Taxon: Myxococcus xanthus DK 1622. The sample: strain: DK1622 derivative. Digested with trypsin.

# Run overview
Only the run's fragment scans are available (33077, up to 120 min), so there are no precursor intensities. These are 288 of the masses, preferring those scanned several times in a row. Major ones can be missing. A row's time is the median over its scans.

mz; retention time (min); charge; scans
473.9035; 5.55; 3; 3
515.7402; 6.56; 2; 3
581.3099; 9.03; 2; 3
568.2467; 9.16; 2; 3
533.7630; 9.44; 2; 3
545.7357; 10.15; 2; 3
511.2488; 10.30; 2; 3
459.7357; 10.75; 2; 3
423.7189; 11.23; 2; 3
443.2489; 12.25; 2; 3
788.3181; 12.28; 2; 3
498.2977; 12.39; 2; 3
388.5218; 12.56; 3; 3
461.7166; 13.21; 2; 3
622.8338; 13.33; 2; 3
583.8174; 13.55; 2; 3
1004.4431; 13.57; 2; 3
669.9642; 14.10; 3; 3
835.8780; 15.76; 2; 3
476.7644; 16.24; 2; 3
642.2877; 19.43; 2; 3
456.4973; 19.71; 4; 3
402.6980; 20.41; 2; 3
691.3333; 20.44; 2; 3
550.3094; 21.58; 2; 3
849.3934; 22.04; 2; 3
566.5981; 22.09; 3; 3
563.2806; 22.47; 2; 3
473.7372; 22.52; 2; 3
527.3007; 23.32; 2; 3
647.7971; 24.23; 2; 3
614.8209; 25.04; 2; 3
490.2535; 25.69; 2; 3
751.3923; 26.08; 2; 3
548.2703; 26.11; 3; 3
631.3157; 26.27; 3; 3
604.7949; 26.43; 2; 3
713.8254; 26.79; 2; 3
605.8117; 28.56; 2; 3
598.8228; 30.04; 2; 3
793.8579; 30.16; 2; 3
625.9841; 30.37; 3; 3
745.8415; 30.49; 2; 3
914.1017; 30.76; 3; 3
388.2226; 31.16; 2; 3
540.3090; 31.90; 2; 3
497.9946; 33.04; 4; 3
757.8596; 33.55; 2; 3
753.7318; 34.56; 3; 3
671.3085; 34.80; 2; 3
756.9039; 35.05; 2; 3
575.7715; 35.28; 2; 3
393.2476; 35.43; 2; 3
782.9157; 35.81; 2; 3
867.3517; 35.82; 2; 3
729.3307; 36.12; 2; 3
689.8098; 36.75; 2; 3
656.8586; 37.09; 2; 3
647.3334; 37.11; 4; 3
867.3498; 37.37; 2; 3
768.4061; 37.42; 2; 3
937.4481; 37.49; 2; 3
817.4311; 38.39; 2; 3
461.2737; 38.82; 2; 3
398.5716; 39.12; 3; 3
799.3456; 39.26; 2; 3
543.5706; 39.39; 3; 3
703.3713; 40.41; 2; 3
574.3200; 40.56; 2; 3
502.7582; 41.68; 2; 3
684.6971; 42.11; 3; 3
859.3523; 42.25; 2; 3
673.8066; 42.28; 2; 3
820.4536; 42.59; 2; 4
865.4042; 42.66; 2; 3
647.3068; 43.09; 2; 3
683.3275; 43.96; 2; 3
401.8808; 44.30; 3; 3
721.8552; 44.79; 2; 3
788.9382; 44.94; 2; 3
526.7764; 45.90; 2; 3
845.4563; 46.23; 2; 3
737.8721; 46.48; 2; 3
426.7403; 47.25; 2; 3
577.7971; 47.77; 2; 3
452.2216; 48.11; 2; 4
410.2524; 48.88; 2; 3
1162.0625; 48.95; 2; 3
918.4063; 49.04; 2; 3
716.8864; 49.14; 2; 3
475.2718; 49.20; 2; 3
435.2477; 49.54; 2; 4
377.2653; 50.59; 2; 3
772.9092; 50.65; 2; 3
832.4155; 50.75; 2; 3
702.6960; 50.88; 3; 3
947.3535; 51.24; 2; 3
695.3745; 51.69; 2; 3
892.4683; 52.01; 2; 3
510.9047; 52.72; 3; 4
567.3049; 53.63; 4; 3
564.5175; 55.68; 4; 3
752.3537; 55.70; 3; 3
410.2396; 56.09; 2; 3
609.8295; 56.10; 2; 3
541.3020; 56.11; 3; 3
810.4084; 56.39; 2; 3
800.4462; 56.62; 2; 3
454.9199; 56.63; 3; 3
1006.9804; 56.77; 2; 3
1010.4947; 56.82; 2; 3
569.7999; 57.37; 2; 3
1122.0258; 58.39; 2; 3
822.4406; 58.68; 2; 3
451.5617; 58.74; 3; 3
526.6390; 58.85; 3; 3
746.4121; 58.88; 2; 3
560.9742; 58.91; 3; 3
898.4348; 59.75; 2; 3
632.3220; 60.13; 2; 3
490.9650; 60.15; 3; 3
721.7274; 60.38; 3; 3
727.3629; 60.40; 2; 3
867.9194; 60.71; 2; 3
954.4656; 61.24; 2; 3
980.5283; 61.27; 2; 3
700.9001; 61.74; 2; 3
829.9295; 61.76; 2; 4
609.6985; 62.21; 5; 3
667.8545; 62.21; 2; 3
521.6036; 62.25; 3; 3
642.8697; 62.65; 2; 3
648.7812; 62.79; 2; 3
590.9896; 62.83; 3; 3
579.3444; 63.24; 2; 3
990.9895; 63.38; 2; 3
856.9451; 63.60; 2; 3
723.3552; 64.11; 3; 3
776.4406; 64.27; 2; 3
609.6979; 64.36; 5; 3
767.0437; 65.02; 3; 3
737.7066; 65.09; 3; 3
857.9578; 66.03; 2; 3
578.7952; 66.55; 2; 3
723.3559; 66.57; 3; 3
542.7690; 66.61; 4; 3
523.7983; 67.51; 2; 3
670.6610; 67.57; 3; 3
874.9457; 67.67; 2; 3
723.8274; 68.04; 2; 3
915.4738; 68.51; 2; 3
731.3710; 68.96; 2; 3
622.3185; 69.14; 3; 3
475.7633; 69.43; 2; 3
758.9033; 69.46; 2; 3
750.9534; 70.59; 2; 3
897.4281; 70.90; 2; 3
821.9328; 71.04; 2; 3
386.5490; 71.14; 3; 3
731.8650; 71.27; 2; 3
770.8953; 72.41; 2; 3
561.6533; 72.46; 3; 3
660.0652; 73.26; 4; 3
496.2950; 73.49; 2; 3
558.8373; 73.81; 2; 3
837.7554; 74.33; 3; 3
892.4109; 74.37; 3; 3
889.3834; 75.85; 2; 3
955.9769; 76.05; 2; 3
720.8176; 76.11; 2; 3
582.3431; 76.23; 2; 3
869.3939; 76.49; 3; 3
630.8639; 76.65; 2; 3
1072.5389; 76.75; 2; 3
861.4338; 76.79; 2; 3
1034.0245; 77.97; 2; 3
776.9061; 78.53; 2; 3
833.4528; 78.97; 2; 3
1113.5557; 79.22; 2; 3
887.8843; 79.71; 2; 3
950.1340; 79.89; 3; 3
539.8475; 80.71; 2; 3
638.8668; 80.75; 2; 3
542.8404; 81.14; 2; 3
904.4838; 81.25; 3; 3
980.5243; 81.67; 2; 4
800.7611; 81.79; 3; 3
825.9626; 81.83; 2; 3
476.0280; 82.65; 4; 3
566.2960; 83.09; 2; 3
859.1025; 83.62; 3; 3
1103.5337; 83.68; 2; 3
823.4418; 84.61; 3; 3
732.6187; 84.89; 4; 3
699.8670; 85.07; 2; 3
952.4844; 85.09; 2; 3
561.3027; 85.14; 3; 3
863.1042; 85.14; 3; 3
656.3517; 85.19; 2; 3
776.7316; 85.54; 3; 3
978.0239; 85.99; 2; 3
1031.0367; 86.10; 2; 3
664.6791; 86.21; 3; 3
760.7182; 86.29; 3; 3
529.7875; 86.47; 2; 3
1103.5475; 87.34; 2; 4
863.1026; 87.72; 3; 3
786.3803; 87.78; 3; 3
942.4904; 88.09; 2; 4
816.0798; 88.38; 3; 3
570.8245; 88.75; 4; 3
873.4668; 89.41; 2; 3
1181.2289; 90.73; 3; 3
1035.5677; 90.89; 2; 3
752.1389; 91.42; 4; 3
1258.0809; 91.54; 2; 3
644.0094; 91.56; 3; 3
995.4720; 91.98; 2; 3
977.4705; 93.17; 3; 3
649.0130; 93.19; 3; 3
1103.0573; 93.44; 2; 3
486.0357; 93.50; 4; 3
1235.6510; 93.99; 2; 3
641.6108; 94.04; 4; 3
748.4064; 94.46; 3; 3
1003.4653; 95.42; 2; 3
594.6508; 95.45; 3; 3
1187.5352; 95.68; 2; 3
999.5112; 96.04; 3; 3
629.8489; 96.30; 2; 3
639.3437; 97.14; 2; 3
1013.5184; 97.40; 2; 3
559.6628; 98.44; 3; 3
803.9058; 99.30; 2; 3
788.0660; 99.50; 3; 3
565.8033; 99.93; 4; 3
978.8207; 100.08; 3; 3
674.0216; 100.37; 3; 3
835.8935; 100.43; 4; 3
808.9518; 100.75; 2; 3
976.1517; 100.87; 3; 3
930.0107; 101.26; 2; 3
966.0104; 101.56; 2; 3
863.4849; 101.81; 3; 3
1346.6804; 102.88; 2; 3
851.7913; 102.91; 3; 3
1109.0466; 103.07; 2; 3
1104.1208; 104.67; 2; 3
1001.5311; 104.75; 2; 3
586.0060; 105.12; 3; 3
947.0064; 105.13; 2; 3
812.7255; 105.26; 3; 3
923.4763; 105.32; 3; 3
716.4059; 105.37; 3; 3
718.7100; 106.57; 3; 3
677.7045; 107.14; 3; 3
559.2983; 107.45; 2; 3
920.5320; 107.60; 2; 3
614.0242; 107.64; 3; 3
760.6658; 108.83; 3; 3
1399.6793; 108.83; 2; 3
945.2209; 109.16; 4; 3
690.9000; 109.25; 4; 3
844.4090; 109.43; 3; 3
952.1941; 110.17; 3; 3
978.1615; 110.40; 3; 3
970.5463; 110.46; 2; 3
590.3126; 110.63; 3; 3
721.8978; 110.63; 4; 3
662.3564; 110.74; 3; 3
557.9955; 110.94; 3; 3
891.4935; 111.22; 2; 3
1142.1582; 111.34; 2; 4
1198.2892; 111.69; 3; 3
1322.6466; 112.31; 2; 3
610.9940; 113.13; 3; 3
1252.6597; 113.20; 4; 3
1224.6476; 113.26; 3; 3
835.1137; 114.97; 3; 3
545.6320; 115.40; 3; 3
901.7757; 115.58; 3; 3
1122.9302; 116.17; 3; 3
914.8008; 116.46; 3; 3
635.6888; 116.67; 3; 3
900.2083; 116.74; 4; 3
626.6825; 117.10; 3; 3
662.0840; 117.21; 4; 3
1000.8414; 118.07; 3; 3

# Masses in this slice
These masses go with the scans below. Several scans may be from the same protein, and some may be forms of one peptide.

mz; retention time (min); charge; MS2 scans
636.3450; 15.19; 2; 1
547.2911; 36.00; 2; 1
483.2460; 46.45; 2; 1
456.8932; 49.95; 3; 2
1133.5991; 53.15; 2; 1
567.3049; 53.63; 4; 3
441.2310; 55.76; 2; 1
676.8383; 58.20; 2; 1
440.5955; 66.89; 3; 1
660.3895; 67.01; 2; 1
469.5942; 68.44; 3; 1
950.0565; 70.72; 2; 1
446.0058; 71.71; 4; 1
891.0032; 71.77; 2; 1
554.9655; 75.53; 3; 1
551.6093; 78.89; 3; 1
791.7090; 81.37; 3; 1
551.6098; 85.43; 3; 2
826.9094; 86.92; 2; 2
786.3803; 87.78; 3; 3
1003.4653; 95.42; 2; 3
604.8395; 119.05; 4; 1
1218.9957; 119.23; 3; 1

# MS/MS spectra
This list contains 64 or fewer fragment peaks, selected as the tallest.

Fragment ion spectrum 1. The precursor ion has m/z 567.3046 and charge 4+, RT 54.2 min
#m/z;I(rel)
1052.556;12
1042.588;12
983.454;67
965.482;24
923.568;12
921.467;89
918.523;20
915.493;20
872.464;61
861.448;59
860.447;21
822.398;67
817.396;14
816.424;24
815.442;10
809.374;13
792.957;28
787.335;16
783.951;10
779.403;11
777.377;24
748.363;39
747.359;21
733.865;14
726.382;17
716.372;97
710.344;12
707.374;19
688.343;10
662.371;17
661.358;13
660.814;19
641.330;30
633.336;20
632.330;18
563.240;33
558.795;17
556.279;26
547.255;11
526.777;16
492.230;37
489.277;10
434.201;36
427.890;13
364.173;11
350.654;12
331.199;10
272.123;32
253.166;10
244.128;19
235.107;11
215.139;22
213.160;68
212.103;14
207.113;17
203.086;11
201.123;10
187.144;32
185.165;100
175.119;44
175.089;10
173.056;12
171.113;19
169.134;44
Peak identities:
y1: 175.119
y4: 434.201
y5: 563.240
y6++: 350.654
y7: 787.335
y9: 983.454
y9++: 492.230
y10++: 556.279
y12++: 641.330
y12+++: 427.890
y14++: 726.382
b6: 716.372
b7: 815.442
b8: 872.464
b15++: 783.951
y12-H2O++: 632.330
b2-NH3: 253.166
int(DVG): 272.123
Ranking:
* IRFPSDVGLGIKPVSHEGSDR, 99%

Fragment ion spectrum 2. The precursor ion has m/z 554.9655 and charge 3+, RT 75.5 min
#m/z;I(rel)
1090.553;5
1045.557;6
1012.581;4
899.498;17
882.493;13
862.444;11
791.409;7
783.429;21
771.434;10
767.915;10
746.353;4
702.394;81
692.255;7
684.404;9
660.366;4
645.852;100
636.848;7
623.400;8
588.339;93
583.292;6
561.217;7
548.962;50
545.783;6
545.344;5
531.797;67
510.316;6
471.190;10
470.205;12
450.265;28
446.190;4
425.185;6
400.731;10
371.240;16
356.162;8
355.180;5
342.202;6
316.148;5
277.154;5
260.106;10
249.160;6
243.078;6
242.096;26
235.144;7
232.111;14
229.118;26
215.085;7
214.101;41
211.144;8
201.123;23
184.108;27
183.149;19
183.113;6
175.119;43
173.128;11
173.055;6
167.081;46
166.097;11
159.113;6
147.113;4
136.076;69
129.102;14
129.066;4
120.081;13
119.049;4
Peak identities:
y1: 175.119
y3: 371.240
y6++: 400.731
y7++: 450.265
y8++: 531.797
y9++: 588.339
y10++: 645.852
y11++: 702.394
y12++: 767.915
b2: 260.106
y4-NH3: 510.316
y5-NH3: 623.400
y6-NH3: 783.429
y7-NH3: 882.493
y8-NH3: 1045.557
y10-H2O++: 636.848
b2-H2O: 242.096
b2-NH3: 243.078
b3-H2O: 355.180
b3-NH3: 356.162
b4-H2O: 470.205
b4-NH3: 471.190
b5-H2O: 583.292
b6-H2O: 746.353
a2: 232.111
parent-H2O+++: 548.962
int(LD-CO): 201.123
int(LD): 229.118
int(LY-CO): 249.160
int(LY): 277.154
int(LDL): 342.202
imm. Y: 136.076
Ranking:
* QMLDLYVC(cam)LRPVR, 99%

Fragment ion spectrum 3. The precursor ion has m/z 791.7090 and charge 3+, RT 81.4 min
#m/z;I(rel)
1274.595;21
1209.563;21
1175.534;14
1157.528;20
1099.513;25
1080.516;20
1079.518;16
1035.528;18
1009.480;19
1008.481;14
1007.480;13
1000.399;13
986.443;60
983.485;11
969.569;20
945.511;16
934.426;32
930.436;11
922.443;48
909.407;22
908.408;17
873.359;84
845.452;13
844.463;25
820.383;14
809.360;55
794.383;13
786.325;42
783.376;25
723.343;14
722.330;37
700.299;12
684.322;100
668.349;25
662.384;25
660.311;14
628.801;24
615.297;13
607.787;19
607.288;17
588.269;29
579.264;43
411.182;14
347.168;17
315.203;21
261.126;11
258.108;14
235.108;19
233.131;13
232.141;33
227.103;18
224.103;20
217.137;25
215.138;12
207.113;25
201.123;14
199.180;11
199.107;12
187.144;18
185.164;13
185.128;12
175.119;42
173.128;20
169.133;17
Peak identities:
y1: 175.119
y6: 786.325
y7: 873.359
y8: 986.443
b2: 235.108
b7: 820.383
b8: 934.426
b11: 1175.534
b11++: 588.269
b12: 1274.595
y6-CH4SO: 722.330
y7-CH4SO: 809.360
y8-CH4SO: 922.443
y9-CH4SO: 1035.528
b11-H2O: 1157.528
b11-H2O++: 579.264
b12-H2O++: 628.801
a2: 207.113
Ranking:
* YADQDKVNPGSVILSGEM(ox)MFR, 60%
* YADQDKVNPGSVILSGEMM(ox)FR, 30%

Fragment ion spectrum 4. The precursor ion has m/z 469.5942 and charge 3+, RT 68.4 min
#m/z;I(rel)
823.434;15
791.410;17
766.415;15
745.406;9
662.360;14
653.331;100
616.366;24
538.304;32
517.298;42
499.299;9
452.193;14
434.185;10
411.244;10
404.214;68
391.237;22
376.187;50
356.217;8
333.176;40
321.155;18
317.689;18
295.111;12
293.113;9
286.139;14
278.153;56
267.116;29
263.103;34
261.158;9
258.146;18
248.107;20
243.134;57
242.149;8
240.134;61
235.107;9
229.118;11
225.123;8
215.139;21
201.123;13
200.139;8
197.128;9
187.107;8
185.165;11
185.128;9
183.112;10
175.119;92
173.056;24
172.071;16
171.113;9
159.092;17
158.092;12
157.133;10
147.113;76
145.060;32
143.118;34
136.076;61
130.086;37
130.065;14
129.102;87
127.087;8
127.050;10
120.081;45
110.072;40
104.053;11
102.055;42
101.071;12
Peak identities:
y1: 147.113
y3: 333.176
y4: 404.214
y5: 517.298
y6: 616.366
y7: 745.406
b4: 499.299
b5: 662.360
b6: 791.410
y1-H2O: 129.102
y1-NH3: 130.086
y2-H2O: 258.146
int(LAG): 242.149
imm. E: 102.055
imm. Y: 136.076
imm. W: 159.092
Ranking:
* KIAWYEVLAGEK, 99%

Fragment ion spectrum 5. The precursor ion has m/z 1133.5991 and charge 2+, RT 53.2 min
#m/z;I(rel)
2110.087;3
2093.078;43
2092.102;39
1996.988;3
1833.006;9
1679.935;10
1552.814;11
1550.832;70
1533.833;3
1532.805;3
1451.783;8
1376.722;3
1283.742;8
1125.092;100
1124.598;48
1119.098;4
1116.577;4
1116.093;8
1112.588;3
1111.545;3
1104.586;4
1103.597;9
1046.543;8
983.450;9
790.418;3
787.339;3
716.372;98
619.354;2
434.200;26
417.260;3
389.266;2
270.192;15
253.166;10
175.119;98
The same neutral mass as scan 1, in a different charge state. Shared peaks include scan 1's b6, y1, y4, y7 and y9.
Peak identities:
y1: 175.119
y4: 434.200
y7: 787.339
y9: 983.450
y10: 1111.545
y15: 1550.832
y19: 1996.988
b2: 270.192
b3: 417.260
b6: 716.372
b12: 1283.742
b17: 1833.006
b20: 2092.102
b20++: 1046.543
y13-H2O: 1376.722
y15-H2O: 1532.805
b2-NH3: 253.166
a3: 389.266
parent-H2O++: 1124.598
parent-NH3++: 1125.092
Ranking:
* IRFPSDVGLGIKPVSHEGSDR, 90%

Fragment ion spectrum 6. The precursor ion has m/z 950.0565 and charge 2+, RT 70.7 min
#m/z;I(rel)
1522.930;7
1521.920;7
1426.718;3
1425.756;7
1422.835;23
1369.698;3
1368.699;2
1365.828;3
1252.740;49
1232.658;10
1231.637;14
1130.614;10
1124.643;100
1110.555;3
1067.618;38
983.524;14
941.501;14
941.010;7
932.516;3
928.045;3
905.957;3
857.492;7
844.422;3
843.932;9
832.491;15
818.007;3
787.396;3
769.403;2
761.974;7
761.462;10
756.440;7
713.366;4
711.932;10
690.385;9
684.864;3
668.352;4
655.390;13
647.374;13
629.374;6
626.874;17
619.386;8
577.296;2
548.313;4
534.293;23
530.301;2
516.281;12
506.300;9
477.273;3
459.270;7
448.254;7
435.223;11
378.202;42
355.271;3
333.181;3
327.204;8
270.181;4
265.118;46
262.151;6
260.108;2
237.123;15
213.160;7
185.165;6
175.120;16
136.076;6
Peak identities:
y1: 175.120
y5: 459.270
y7: 655.390
y8: 756.440
y9: 857.492
y11: 1067.618
y12: 1124.643
y13: 1252.740
y13++: 626.874
y14: 1365.828
y15: 1422.835
y15++: 711.932
y16: 1521.920
y16++: 761.462
y17++: 818.007
b2: 265.118
b3: 378.202
b4: 477.273
b5: 534.293
b6: 647.374
b8: 832.491
b5-H2O: 516.281
b6-H2O: 629.374
a2: 237.123
a5: 506.300
a6: 619.386
int(LV-CO): 185.165
int(LV): 213.160
int(LVG): 270.181
imm. Y: 136.076
y16 isotope: 1522.930
Ranking:
* TYLVGIKGPLTTPVGGGIR, 99%

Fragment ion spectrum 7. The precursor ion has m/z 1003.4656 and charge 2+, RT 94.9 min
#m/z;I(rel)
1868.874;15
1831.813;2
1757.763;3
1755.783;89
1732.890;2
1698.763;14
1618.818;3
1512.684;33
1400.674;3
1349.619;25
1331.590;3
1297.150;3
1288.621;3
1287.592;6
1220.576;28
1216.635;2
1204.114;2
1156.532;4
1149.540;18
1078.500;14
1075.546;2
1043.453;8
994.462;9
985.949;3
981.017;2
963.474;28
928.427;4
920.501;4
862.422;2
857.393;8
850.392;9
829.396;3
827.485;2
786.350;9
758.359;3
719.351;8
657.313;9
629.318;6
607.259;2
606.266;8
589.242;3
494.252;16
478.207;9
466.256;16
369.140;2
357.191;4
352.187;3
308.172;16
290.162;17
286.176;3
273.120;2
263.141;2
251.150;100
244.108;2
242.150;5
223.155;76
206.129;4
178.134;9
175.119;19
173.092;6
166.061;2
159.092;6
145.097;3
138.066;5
Peak identities:
y1: 175.119
y4: 478.207
y5: 606.266
y6: 719.351
y7: 850.392
y8: 963.474
y9: 1078.500
y10: 1149.540
y11: 1220.576
y12: 1349.619
y13: 1512.684
y14: 1698.763
y15: 1755.783
y16: 1868.874
b2: 251.150
b3: 308.172
b4: 494.252
b5: 657.313
b6: 786.350
b7: 857.393
b8: 928.427
b9: 1043.453
b10: 1156.532
b11: 1287.592
b12: 1400.674
b16: 1831.813
y2-NH3: 273.120
y5-NH3: 589.242
b3-H2O: 290.162
a2: 223.155
a4: 466.256
a5: 629.318
a6: 758.359
a7: 829.396
parent-H2O++: 994.462
int(IQ): 242.150
int(GW): 244.108
int(LGW): 357.191
imm. W: 159.092
Ranking:
* HLGWYEAADLMIQGMDR, 99%

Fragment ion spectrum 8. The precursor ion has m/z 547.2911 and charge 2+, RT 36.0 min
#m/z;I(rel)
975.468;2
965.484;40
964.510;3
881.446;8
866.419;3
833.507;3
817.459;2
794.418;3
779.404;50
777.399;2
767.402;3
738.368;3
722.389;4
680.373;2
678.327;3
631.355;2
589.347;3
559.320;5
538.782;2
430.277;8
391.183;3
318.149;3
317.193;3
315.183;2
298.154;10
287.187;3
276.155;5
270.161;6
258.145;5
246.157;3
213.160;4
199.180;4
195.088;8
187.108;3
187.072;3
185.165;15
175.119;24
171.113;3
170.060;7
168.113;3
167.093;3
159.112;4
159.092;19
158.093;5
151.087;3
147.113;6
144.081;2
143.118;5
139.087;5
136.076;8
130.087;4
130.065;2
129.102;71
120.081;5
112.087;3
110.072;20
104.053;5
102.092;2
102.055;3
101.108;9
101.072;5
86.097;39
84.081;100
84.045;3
Peak identities:
y1: 175.119
y2: 246.157
y3: 317.193
y4: 430.277
y5: 559.320
y6: 722.389
y7: 779.404
y8: 965.484
b2: 315.183
b6: 777.399
y1-NH3: 158.093
b2-NH3: 298.154
a1: 101.108
a2: 287.187
parent-NH3++: 538.782
imm. E-H2O: 84.045
imm. K-NH3: 84.081
imm. L/I: 86.097
imm. E: 102.055
imm. R-NH3: 112.087
imm. Y: 136.076
imm. W: 159.092
Ranking:
* KWGYELAAR, 99%

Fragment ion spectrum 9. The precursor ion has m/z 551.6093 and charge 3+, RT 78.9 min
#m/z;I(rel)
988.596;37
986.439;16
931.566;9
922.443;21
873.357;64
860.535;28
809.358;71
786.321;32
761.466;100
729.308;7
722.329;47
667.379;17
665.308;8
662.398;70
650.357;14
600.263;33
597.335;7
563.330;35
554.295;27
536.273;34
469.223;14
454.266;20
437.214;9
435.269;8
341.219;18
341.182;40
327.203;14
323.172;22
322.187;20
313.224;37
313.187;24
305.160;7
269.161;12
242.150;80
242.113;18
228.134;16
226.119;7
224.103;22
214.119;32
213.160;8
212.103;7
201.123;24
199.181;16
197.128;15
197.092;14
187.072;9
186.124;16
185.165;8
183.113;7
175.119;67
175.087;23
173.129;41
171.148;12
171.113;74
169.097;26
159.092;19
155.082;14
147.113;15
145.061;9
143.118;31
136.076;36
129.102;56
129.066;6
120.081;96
Peak identities:
y1: 175.119
y2: 322.187
y3: 469.223
y4: 600.263
y5: 729.308
y6: 786.321
y7: 873.357
y8: 986.439
b2: 214.119
b6: 554.295
b7: 667.379
y2-NH3: 305.160
y5-CH4SO: 665.308
y6-CH4SO: 722.329
y7-CH4SO: 809.358
y8-CH4SO: 922.443
b2-NH3: 197.092
b5-H2O: 437.214
b7-NH3: 650.357
a2: 186.124
int(PGS-H2O): 224.103
int(PGS): 242.113
int(PGSV): 341.182
int(PGSVI): 454.266
imm. F: 120.081
Ranking:
* VNPGSVILSGEMM(ox)FR, 95%
* VNPGSVILSGEM(ox)MFR, 5%

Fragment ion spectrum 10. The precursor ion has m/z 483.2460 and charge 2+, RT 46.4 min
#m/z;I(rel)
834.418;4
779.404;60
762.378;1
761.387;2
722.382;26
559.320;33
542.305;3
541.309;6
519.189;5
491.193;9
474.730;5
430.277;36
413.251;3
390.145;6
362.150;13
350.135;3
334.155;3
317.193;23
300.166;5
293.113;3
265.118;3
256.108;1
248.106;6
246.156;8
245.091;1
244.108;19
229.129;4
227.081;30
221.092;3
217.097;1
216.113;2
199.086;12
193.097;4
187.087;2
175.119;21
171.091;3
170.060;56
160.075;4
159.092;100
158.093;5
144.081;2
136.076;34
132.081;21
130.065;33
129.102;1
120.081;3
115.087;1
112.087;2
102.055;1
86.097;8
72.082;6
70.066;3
Compared with scan 8, the neutral mass is about 128.09 Da lighter. Shared peaks include scan 8's y1, y2, y3, y4, y5, y6 and y7.
Peak identities:
y1: 175.119
y2: 246.156
y3: 317.193
y4: 430.277
y5: 559.320
y6: 722.382
y7: 779.404
b2: 244.108
y1-NH3: 158.093
y2-NH3: 229.129
y3-NH3: 300.166
y4-NH3: 413.251
y5-H2O: 541.309
y7-H2O: 761.387
y7-NH3: 762.378
a2: 216.113
parent-NH3++: 474.730
int(GY-CO): 193.097
int(GY): 221.092
int(YE-CO): 265.118
int(YE): 293.113
int(GYE): 350.135
imm. L/I: 86.097
imm. E: 102.055
imm. R-NH3: 112.087
imm. Y: 136.076
imm. W: 159.092
Ranking:
* WGYELAAR, 99%

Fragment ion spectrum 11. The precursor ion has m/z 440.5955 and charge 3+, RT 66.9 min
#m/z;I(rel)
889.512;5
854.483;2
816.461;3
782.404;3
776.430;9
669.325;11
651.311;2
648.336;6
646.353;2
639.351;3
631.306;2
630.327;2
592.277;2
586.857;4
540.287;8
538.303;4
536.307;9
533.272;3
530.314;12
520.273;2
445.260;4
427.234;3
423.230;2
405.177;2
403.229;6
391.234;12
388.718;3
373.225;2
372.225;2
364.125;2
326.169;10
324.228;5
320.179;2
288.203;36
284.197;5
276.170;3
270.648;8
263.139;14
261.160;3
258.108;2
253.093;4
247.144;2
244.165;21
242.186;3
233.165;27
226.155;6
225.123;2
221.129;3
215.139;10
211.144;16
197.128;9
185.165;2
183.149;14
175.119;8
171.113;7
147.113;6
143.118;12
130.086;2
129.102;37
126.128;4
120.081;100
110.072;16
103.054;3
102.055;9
Peak identities:
y1: 147.113
y2: 244.165
y3: 391.234
y4: 520.273
y5: 648.336
y6: 776.430
y6++: 388.718
y7: 889.512
y7++: 445.260
y9++: 530.314
y10++: 586.857
b2: 261.160
y1-H2O: 129.102
y1-NH3: 130.086
y2-H2O: 226.155
y3-H2O: 373.225
y5-H2O: 630.327
y5-NH3: 631.306
a2: 233.165
int(LG-CO): 143.118
int(LG): 171.113
int(LK): 242.186
int(QE): 258.108
int(LGL): 284.197
int(QEF): 405.177
int(KQEF): 533.272
imm. E: 102.055
imm. F: 120.081
Ranking:
* FLGLLKQEFPK, 50%
* FLGILKQEFPK, 50%

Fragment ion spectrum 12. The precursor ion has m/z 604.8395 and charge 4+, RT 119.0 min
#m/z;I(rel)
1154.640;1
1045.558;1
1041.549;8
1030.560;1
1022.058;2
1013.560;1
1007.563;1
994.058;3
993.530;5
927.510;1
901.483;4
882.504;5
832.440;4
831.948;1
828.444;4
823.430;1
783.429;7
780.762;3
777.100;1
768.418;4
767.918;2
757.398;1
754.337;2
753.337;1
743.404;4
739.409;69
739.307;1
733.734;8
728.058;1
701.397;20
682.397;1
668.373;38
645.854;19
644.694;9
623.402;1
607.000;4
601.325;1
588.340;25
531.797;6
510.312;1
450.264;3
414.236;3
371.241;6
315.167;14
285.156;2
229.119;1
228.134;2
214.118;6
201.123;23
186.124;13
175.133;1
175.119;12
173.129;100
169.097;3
Against scan 2, this peptide measures about 753.45 Da heavier. Shared peaks include that scan's y1, y3, y7++, y8++, y9++, y10++ and y12++. Moved by the same mass: scan 2's b2 to 1013.560 (b9 here).
Peak identities:
y1: 175.119
y3: 371.241
y3++: 186.124
y7++: 450.264
y8++: 531.797
y9++: 588.340
y10++: 645.854
y12++: 767.918
y13++: 831.948
y14+++: 607.000
y15+++: 644.694
y16+++: 668.373
y17+++: 701.397
y18+++: 739.409
y19+++: 777.100
b2: 201.123
b3: 315.167
b4: 414.236
b9: 1013.560
y4-NH3: 510.312
y5-NH3: 623.402
y6-NH3: 783.429
y8-NH3: 1045.558
y13-NH3++: 823.430
y14-NH3++: 901.483
a2: 173.129
int(NV): 214.118
int(LN): 228.134
int(LD): 229.119
int(NVA): 285.156
Ranking:
* SLNVALRQMLDLYVC(cam)LRPVR, 99%

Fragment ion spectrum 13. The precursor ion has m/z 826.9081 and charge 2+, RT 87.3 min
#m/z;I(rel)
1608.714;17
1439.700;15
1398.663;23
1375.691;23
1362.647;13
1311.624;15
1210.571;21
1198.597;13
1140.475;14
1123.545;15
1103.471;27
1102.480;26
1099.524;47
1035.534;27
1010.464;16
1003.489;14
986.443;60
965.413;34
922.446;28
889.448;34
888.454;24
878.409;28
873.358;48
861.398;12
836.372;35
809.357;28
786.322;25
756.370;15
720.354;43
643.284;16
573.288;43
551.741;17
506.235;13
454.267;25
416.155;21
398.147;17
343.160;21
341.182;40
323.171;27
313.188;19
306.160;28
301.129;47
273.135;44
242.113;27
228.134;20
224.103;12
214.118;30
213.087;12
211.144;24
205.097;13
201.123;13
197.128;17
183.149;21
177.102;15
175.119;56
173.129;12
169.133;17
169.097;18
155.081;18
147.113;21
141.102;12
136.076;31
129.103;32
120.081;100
Same neutral mass as scan 9, at another charge, but 8 min later. A modification may sit on another residue here, which would move the fragments between the two sites. The peaks in common include scan 9's b2, y1, y6, y7 and y8.
Peak identities:
y1: 175.119
y6: 786.322
y7: 873.358
y8: 986.443
y9: 1099.524
y10: 1198.597
y13: 1439.700
y13++: 720.354
b2: 214.118
y7-CH4SO: 809.357
y8-CH4SO: 922.446
y9-CH4SO: 1035.534
int(PGS-H2O): 224.103
int(PGS): 242.113
int(PGSV): 341.182
int(PGSVI): 454.267
imm. F: 120.081
Ranking:
* VNPGSVILSGEM(ox)MFR, 60%
* VNPGSVILSGEMM(ox)FR, 35%
Probable co-eluting peptide: AALSTSLDEWLYER, charge 2, m/z 827.41; its peaks: y7 1010.464, y8 1123.545, y9 1210.571, y10 1311.624

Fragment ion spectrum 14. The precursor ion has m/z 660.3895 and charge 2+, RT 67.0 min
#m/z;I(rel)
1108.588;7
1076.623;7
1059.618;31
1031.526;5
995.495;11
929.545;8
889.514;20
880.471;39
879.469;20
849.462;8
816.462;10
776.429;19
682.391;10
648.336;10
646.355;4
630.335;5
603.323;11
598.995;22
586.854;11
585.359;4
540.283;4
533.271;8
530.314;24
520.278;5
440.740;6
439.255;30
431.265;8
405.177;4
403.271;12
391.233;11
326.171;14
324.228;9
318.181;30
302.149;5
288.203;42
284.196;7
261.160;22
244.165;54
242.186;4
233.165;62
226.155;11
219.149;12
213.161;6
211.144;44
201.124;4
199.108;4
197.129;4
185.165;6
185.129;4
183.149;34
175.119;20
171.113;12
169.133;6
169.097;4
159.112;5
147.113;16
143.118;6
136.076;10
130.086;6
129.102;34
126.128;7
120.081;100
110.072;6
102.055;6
Peak identities:
y1: 147.113
y2: 244.165
y3: 391.233
y4: 520.278
y5: 648.336
y6: 776.429
y7: 889.514
y9: 1059.618
y9++: 530.314
y10++: 586.854
b2: 261.160
b3: 318.181
b4: 431.265
b8: 929.545
b9: 1076.623
y1-H2O: 129.102
y1-NH3: 130.086
y2-H2O: 226.155
a2: 233.165
a4: 403.271
int(LG-CO): 143.118
int(LG): 171.113
int(LK): 242.186
int(LGL): 284.196
int(QEF): 405.177
int(KQEF): 533.271
imm. E: 102.055
imm. F: 120.081
Ranking:
* FLGLLKQEFPK, 50%
* FLGILKQEFPK, 50%

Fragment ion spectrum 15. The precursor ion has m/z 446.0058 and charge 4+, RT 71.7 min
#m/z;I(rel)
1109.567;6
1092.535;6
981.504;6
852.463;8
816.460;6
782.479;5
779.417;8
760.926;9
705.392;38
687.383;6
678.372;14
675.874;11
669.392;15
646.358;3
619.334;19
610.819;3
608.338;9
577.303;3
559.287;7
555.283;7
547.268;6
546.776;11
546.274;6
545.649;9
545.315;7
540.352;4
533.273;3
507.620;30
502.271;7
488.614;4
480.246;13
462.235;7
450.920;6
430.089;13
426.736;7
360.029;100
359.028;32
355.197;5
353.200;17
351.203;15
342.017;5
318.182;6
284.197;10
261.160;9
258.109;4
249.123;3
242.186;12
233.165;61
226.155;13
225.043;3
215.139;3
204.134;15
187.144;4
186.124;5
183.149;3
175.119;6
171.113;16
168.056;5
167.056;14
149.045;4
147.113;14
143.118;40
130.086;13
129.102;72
Peak identities:
y1: 147.113
y2: 204.134
y3: 351.203
y4: 480.246
y5: 608.338
y6: 705.392
y6++: 353.200
y7: 852.463
y7++: 426.736
y8: 981.504
y9: 1109.567
y9++: 555.283
y10++: 619.334
y11++: 675.874
y11+++: 450.920
y12+++: 488.614
y13++: 760.926
y13+++: 507.620
y14+++: 545.315
b2: 261.160
b3: 318.182
y1-H2O: 129.102
y1-NH3: 130.086
y2-H2O: 186.124
y4-H2O: 462.235
y6-H2O: 687.383
y9-NH3: 1092.535
y9-NH3++: 546.776
y10-NH3++: 610.819
a2: 233.165
int(LG-CO): 143.118
int(LG): 171.113
int(PK): 226.155
int(LK): 242.186
int(QE): 258.109
int(LGL): 284.197
int(PKE): 355.197
int(KQEF): 533.273
int(PKEFG): 559.287
y14+++ isotope: 545.649
Ranking:
* FLGLLKQEFPKEFGK, 50%
* FLGILKQEFPKEFGK, 50%

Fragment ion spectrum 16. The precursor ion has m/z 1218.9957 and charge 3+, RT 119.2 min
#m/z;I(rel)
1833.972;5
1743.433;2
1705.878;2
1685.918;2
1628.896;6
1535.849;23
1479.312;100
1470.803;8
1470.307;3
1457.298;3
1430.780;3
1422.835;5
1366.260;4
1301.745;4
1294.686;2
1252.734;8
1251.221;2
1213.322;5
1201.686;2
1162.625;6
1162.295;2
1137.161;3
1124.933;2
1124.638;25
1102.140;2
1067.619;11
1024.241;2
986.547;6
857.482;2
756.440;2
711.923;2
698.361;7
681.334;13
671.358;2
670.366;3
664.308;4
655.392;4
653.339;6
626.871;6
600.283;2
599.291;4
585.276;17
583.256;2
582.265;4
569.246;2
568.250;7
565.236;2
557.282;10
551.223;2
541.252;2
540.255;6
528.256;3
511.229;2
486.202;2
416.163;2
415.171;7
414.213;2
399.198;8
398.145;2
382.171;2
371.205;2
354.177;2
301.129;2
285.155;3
Against scan 6, this peptide measures about 1755.87 Da heavier. The peaks in common include that scan's y8, y9, y11, y12, y13, y13++, y15 and y15++.
Peak identities:
y7: 655.392
y8: 756.440
y9: 857.482
y11: 1067.619
y12: 1124.638
y13: 1252.734
y13++: 626.871
y15: 1422.835
y15++: 711.923
y22++: 1137.161
y23++: 1201.686
y24++: 1251.221
y25++: 1301.745
y26++: 1366.260
y27++: 1430.780
y28++: 1479.312
y29++: 1535.849
y30++: 1628.896
y31++: 1685.918
y32+++: 1162.295
b3: 285.155
b4: 399.198
b5: 585.276
b6: 698.361
b23++: 1294.686
y28-H2O++: 1470.307
y28-NH3++: 1470.803
b4-NH3: 382.171
b5-NH3: 568.250
b6-NH3: 681.334
a4: 371.205
a5: 557.282
a6: 670.366
parent-NH3+++: 1213.322
int(NW): 301.129
int(NWL): 414.213
int(NNW): 415.171
int(NNWL): 528.256
y32+++ isotope: 1162.625
Ranking:
* AVNNWLPEETVEAFRTYLVGIKGPLTTPVGGGIR, 99%

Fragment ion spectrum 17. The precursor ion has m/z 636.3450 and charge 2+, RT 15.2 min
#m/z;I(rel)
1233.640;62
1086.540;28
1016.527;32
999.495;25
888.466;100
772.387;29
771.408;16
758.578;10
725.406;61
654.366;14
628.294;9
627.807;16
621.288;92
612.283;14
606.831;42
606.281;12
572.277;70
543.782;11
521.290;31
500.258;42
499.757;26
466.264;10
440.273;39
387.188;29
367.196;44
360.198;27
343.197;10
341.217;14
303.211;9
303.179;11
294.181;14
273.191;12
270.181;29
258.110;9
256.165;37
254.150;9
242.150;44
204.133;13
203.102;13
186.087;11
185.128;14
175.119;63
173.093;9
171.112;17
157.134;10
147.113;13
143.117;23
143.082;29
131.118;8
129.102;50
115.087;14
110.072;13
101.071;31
Peak identities:
y1: 175.119
y2: 303.211
y3: 440.273
y5: 654.366
y6: 725.406
y7: 888.466
y8: 1016.527
b2: 143.082
b3: 256.165
y8-NH3: 999.495
y8-H2O++: 499.757
y8-NH3++: 500.258
b4-NH3: 367.196
a2: 115.087
imm. Q: 101.071
imm. H: 110.072
Ranking:
* AAIQYAVDHKR, 99%

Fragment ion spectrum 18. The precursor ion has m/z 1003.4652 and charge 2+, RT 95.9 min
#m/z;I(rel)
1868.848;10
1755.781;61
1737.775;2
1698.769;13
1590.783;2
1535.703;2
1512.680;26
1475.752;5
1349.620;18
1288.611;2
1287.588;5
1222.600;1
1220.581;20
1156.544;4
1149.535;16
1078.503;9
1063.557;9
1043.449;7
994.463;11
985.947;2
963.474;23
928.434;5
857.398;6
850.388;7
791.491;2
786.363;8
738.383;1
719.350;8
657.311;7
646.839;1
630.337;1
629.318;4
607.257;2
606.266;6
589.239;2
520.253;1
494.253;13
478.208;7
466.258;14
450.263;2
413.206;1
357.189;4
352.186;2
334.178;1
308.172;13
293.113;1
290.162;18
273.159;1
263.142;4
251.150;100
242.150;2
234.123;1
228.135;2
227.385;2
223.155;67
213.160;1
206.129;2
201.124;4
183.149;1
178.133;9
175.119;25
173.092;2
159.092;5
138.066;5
The same precursor as scan 7. Recurring here: that scan's y9, y10, y11, y12, y13, y14, y15 and y16.
Peak identities:
y1: 175.119
y4: 478.208
y5: 606.266
y6: 719.350
y7: 850.388
y8: 963.474
y9: 1078.503
y10: 1149.535
y11: 1220.581
y12: 1349.620
y13: 1512.680
y14: 1698.769
y15: 1755.781
y16: 1868.848
b2: 251.150
b3: 308.172
b4: 494.253
b5: 657.311
b6: 786.363
b7: 857.398
b8: 928.434
b9: 1043.449
b10: 1156.544
b11: 1287.588
y5-NH3: 589.239
y15-H2O: 1737.775
b3-H2O: 290.162
a2: 223.155
a4: 466.258
a5: 629.318
parent-H2O++: 994.463
int(IQ): 242.150
int(YE): 293.113
int(LGWY): 520.253
imm. W: 159.092
Ranking:
* HLGWYEAADLMIQGMDR, 99%

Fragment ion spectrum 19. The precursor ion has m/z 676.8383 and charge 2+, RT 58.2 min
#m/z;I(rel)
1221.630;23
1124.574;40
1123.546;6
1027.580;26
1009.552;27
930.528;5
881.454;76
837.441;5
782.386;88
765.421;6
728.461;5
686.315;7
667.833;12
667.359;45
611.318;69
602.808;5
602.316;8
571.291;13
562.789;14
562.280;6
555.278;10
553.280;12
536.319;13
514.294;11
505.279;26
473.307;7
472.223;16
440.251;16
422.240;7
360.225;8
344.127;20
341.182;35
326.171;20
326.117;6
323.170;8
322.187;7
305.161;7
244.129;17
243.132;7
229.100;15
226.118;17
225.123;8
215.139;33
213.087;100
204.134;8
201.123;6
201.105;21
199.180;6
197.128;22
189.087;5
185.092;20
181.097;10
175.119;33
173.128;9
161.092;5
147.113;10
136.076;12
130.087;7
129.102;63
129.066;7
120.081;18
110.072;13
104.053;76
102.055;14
Peak identities:
y1: 175.119
y2: 322.187
y4: 536.319
y5: 667.359
y6: 782.386
y7: 881.454
y8: 1009.552
y8++: 505.279
y9: 1124.574
y9++: 562.789
y10: 1221.630
y10++: 611.318
b2: 229.100
b3: 344.127
b4: 472.223
b5: 571.291
b6: 686.315
y2-NH3: 305.161
y10-H2O++: 602.316
y10-NH3++: 602.808
b3-H2O: 326.117
b5-H2O: 553.280
a2: 201.105
parent-H2O++: 667.833
int(PD-CO): 185.092
int(TI-H2O): 197.128
int(PD): 213.087
int(TI): 215.139
int(DK): 244.129
int(PDK): 341.182
int(PDKV): 440.251
int(PDKVD): 555.278
imm. M: 104.053
imm. F: 120.081
Ranking:
* MPDKVDMTIFR, 99%

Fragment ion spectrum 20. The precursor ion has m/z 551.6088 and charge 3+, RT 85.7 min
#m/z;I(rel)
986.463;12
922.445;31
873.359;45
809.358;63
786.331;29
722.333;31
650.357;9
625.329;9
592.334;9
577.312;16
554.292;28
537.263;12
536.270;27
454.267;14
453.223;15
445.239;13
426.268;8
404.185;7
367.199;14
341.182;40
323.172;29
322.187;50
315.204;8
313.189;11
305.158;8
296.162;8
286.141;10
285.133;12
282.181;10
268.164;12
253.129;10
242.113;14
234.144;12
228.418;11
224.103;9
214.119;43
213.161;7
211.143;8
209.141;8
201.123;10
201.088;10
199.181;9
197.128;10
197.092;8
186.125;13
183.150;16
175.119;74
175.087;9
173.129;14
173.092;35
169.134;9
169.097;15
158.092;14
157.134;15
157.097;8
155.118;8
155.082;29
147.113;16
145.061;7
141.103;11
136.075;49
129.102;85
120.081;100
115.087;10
Same precursor as scan 9, but 7 min later. A modification may sit on another residue here, which would move the fragments between the two sites. The peaks in common include scan 9's b2, b6, y1, y2, y6 and y7.
Peak identities:
y1: 175.119
y2: 322.187
y3: 453.223
y6: 786.331
y7: 873.359
b2: 214.119
b6: 554.292
y1-NH3: 158.092
y2-NH3: 305.158
y6-CH4SO: 722.333
y7-CH4SO: 809.358
y8-CH4SO: 922.445
b2-NH3: 197.092
b6-NH3: 537.263
b7-NH3: 650.357
a2: 186.125
int(PGS-H2O): 224.103
int(PGS): 242.113
int(PGSV): 341.182
int(PGSVI): 454.267
imm. F: 120.081
Ranking:
* VNPGSVILSGEM(ox)MFR, 95%

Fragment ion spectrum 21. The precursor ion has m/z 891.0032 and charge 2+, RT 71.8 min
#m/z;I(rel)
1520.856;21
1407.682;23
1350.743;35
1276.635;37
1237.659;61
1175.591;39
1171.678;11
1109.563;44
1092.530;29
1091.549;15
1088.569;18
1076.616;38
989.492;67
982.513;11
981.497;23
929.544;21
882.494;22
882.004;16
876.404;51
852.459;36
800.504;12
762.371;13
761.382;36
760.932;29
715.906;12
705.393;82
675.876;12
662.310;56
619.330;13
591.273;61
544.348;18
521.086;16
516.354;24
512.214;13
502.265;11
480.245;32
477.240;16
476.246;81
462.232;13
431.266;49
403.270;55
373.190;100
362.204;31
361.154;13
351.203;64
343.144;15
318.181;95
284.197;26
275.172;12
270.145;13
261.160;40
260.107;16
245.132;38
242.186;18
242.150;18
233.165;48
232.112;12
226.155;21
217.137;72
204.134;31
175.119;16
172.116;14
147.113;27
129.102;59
Peak identities:
y1: 147.113
y2: 204.134
y3: 351.203
y4: 480.245
y6: 705.393
y7: 852.459
y8: 981.497
y9: 1109.563
y10: 1237.659
y10++: 619.330
y11: 1350.743
y11++: 675.876
y13: 1520.856
y13++: 760.932
b2: 261.160
b3: 318.181
b4: 431.266
b5: 544.348
b7: 800.504
b8: 929.544
b9: 1076.616
b12++: 715.906
y1-H2O: 129.102
y4-H2O: 462.232
y9-H2O: 1091.549
y9-NH3: 1092.530
a2: 233.165
a4: 403.270
a5: 516.354
parent-H2O++: 882.004
parent-NH3++: 882.494
int(PK): 226.155
int(LK): 242.186
int(LGL): 284.197
int(EFPK): 502.265
Ranking:
* FLGLLKQEFPKEFGK, 50%
* FLGILKQEFPKEFGK, 50%
Probable co-eluting peptide: MIQMTSVLDVADNSGAK, charge 2, m/z 890.43; its peaks: b2 245.132, y3 275.172, y4 362.204, b3 373.190, y5 476.246, y6 591.273, y7 662.310, y8 761.382, y9 876.404, y10 989.492, y12 1175.591, y13 1276.635, y14 1407.682

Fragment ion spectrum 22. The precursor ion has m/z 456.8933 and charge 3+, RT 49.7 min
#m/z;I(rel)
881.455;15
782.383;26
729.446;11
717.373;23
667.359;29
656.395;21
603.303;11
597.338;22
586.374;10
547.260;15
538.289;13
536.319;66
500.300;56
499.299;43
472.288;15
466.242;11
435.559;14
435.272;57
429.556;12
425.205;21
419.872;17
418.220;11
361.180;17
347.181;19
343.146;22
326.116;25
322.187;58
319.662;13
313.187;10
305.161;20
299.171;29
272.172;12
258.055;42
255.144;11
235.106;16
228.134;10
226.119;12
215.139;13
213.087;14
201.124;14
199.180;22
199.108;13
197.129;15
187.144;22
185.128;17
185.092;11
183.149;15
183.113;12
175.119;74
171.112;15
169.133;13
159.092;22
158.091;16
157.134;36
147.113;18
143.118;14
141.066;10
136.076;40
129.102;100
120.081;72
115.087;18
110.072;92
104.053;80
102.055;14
Against scan 19, this peptide measures about 16.00 Da heavier. Recurring here: scan 19's y1, y2, y4, y5, y6 and y7.
Peak identities:
y1: 175.119
y2: 322.187
y3: 435.272
y4: 536.319
y5: 667.359
y6: 782.383
y7: 881.455
y1-NH3: 158.091
y2-NH3: 305.161
b6-NH3++: 343.146
parent-CH4SO+++: 435.559
imm. M: 104.053
imm. F: 120.081
Ranking:
* M(ox)PDKVDMTIFR, 99%

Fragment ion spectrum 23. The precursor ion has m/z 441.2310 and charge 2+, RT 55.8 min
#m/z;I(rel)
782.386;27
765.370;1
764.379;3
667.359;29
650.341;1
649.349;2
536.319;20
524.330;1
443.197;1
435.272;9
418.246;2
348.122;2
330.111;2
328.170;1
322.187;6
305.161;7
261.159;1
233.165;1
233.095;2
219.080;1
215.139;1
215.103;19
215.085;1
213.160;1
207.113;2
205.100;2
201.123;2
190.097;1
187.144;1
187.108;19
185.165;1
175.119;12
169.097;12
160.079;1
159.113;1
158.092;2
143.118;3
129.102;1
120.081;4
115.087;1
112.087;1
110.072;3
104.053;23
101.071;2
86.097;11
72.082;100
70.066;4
Against scan 19, this peptide measures about 471.21 Da lighter. Recurring here: scan 19's y1, y2, y4, y5 and y6. Shifted by that mass: that scan's b6 to 215.103 (b2 here).
Peak identities:
y1: 175.119
y2: 322.187
y3: 435.272
y4: 536.319
y5: 667.359
y6: 782.386
b2: 215.103
y1-NH3: 158.092
y2-NH3: 305.161
y3-NH3: 418.246
y5-H2O: 649.349
y6-H2O: 764.379
a2: 187.108
int(TI-CO): 187.144
int(MT-CO): 205.100
int(MT-H2O): 215.085
int(TI): 215.139
int(MT): 233.095
int(IF-CO): 233.165
int(IF): 261.159
int(DMT-H2O): 330.111
int(DMT): 348.122
imm. V: 72.082
imm. L/I: 86.097
imm. M: 104.053
imm. R-NH3: 112.087
imm. F: 120.081
Ranking:
* VDMTIFR, 99%

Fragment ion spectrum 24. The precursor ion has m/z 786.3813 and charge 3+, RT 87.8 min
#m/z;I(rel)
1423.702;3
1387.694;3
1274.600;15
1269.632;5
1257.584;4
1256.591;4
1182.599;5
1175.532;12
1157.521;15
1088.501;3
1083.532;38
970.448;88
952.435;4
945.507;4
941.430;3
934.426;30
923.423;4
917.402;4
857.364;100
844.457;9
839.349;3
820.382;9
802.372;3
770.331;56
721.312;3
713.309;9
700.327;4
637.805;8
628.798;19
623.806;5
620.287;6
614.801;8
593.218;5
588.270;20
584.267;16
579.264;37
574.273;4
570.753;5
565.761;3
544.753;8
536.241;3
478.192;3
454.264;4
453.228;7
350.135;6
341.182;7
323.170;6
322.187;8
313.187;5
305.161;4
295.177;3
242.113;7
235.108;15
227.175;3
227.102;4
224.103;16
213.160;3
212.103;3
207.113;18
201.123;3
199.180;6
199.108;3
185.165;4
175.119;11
Relative to scan 20, this peptide measures about 704.32 Da heavier. The peaks in common include that scan's y1, y2 and y3.
Peak identities:
y1: 175.119
y2: 322.187
y3: 453.228
y4: 584.267
y5: 713.309
y6: 770.331
y7: 857.364
y8: 970.448
y9: 1083.532
y10: 1182.599
y11: 1269.632
y13: 1423.702
b2: 235.108
b3: 350.135
b4: 478.192
b5: 593.218
b6: 721.312
b7: 820.382
b8: 934.426
b10: 1088.501
b10++: 544.753
b11: 1175.532
b11++: 588.270
b12: 1274.600
b12++: 637.805
b13: 1387.694
y2-NH3: 305.161
y7-H2O: 839.349
y8-H2O: 952.435
b7-H2O: 802.372
b8-NH3: 917.402
b10-NH3++: 536.241
b11-H2O: 1157.521
b11-H2O++: 579.264
b12-H2O: 1256.591
b12-NH3: 1257.584
b12-H2O++: 628.798
a2: 207.113
int(VI-CO): 185.165
int(IL-CO): 199.180
int(LS): 201.123
int(NP): 212.103
int(VI): 213.160
int(PGS-H2O): 224.103
int(IL): 227.175
int(PGS): 242.113
int(PGSV): 341.182
int(PGSVI): 454.264
Ranking:
* YADQDKVNPGSVILSGEMMFR, 99%

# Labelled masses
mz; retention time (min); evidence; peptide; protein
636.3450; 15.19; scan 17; AAIQYAVDHKR; icd
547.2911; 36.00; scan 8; KWGYELAAR; icd
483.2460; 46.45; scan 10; WGYELAAR; icd
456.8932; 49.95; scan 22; M(ox)PDKVDMTIFR; icd
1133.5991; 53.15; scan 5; IRFPSDVGLGIKPVSHEGSDR; icd
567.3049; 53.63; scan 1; IRFPSDVGLGIKPVSHEGSDR; icd
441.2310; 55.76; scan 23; VDMTIFR; icd
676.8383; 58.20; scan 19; MPDKVDMTIFR; icd
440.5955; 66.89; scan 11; FLGLLKQEFPK (I or L uncertain); icd
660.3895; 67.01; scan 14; FLGLLKQEFPK (I or L uncertain); icd
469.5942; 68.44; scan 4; KIAWYEVLAGEK; icd
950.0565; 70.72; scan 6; TYLVGIKGPLTTPVGGGIR; icd
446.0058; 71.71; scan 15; FLGLLKQEFPKEFGK (I or L uncertain); icd
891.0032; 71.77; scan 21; FLGLLKQEFPKEFGK (I or L uncertain); icd
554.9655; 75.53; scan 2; QMLDLYVC(cam)LRPVR; icd
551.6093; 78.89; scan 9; VNPGSVILSGEMM(ox)FR (site uncertain); icd
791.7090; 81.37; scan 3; YADQDKVNPGSVILSGEM(ox)MFR (site uncertain); icd
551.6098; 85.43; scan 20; VNPGSVILSGEM(ox)MFR; icd
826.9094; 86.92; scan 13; VNPGSVILSGEM(ox)MFR (site uncertain); icd
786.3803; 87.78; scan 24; YADQDKVNPGSVILSGEMMFR; icd
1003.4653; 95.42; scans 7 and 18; HLGWYEAADLMIQGMDR; icd
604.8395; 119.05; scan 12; SLNVALRQMLDLYVC(cam)LRPVR; icd
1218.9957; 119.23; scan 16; AVNNWLPEETVEAFRTYLVGIKGPLTTPVGGGIR; icd

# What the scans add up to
- Scans 1, 2, 3, 4, 5, 6, 7, 8, 9, 10, 11, 12, 13, 14, 15, 16, 17, 18, 19, 20, 21, 22, 23 and 24: 16 peptides of Isocitrate dehydrogenase [NADP] (icd, Q1D6J3). These scans cover residues 58-69, 73-126, 137-147, 169-204, 208-218, 239-247 and 356-393 of its 432 residues.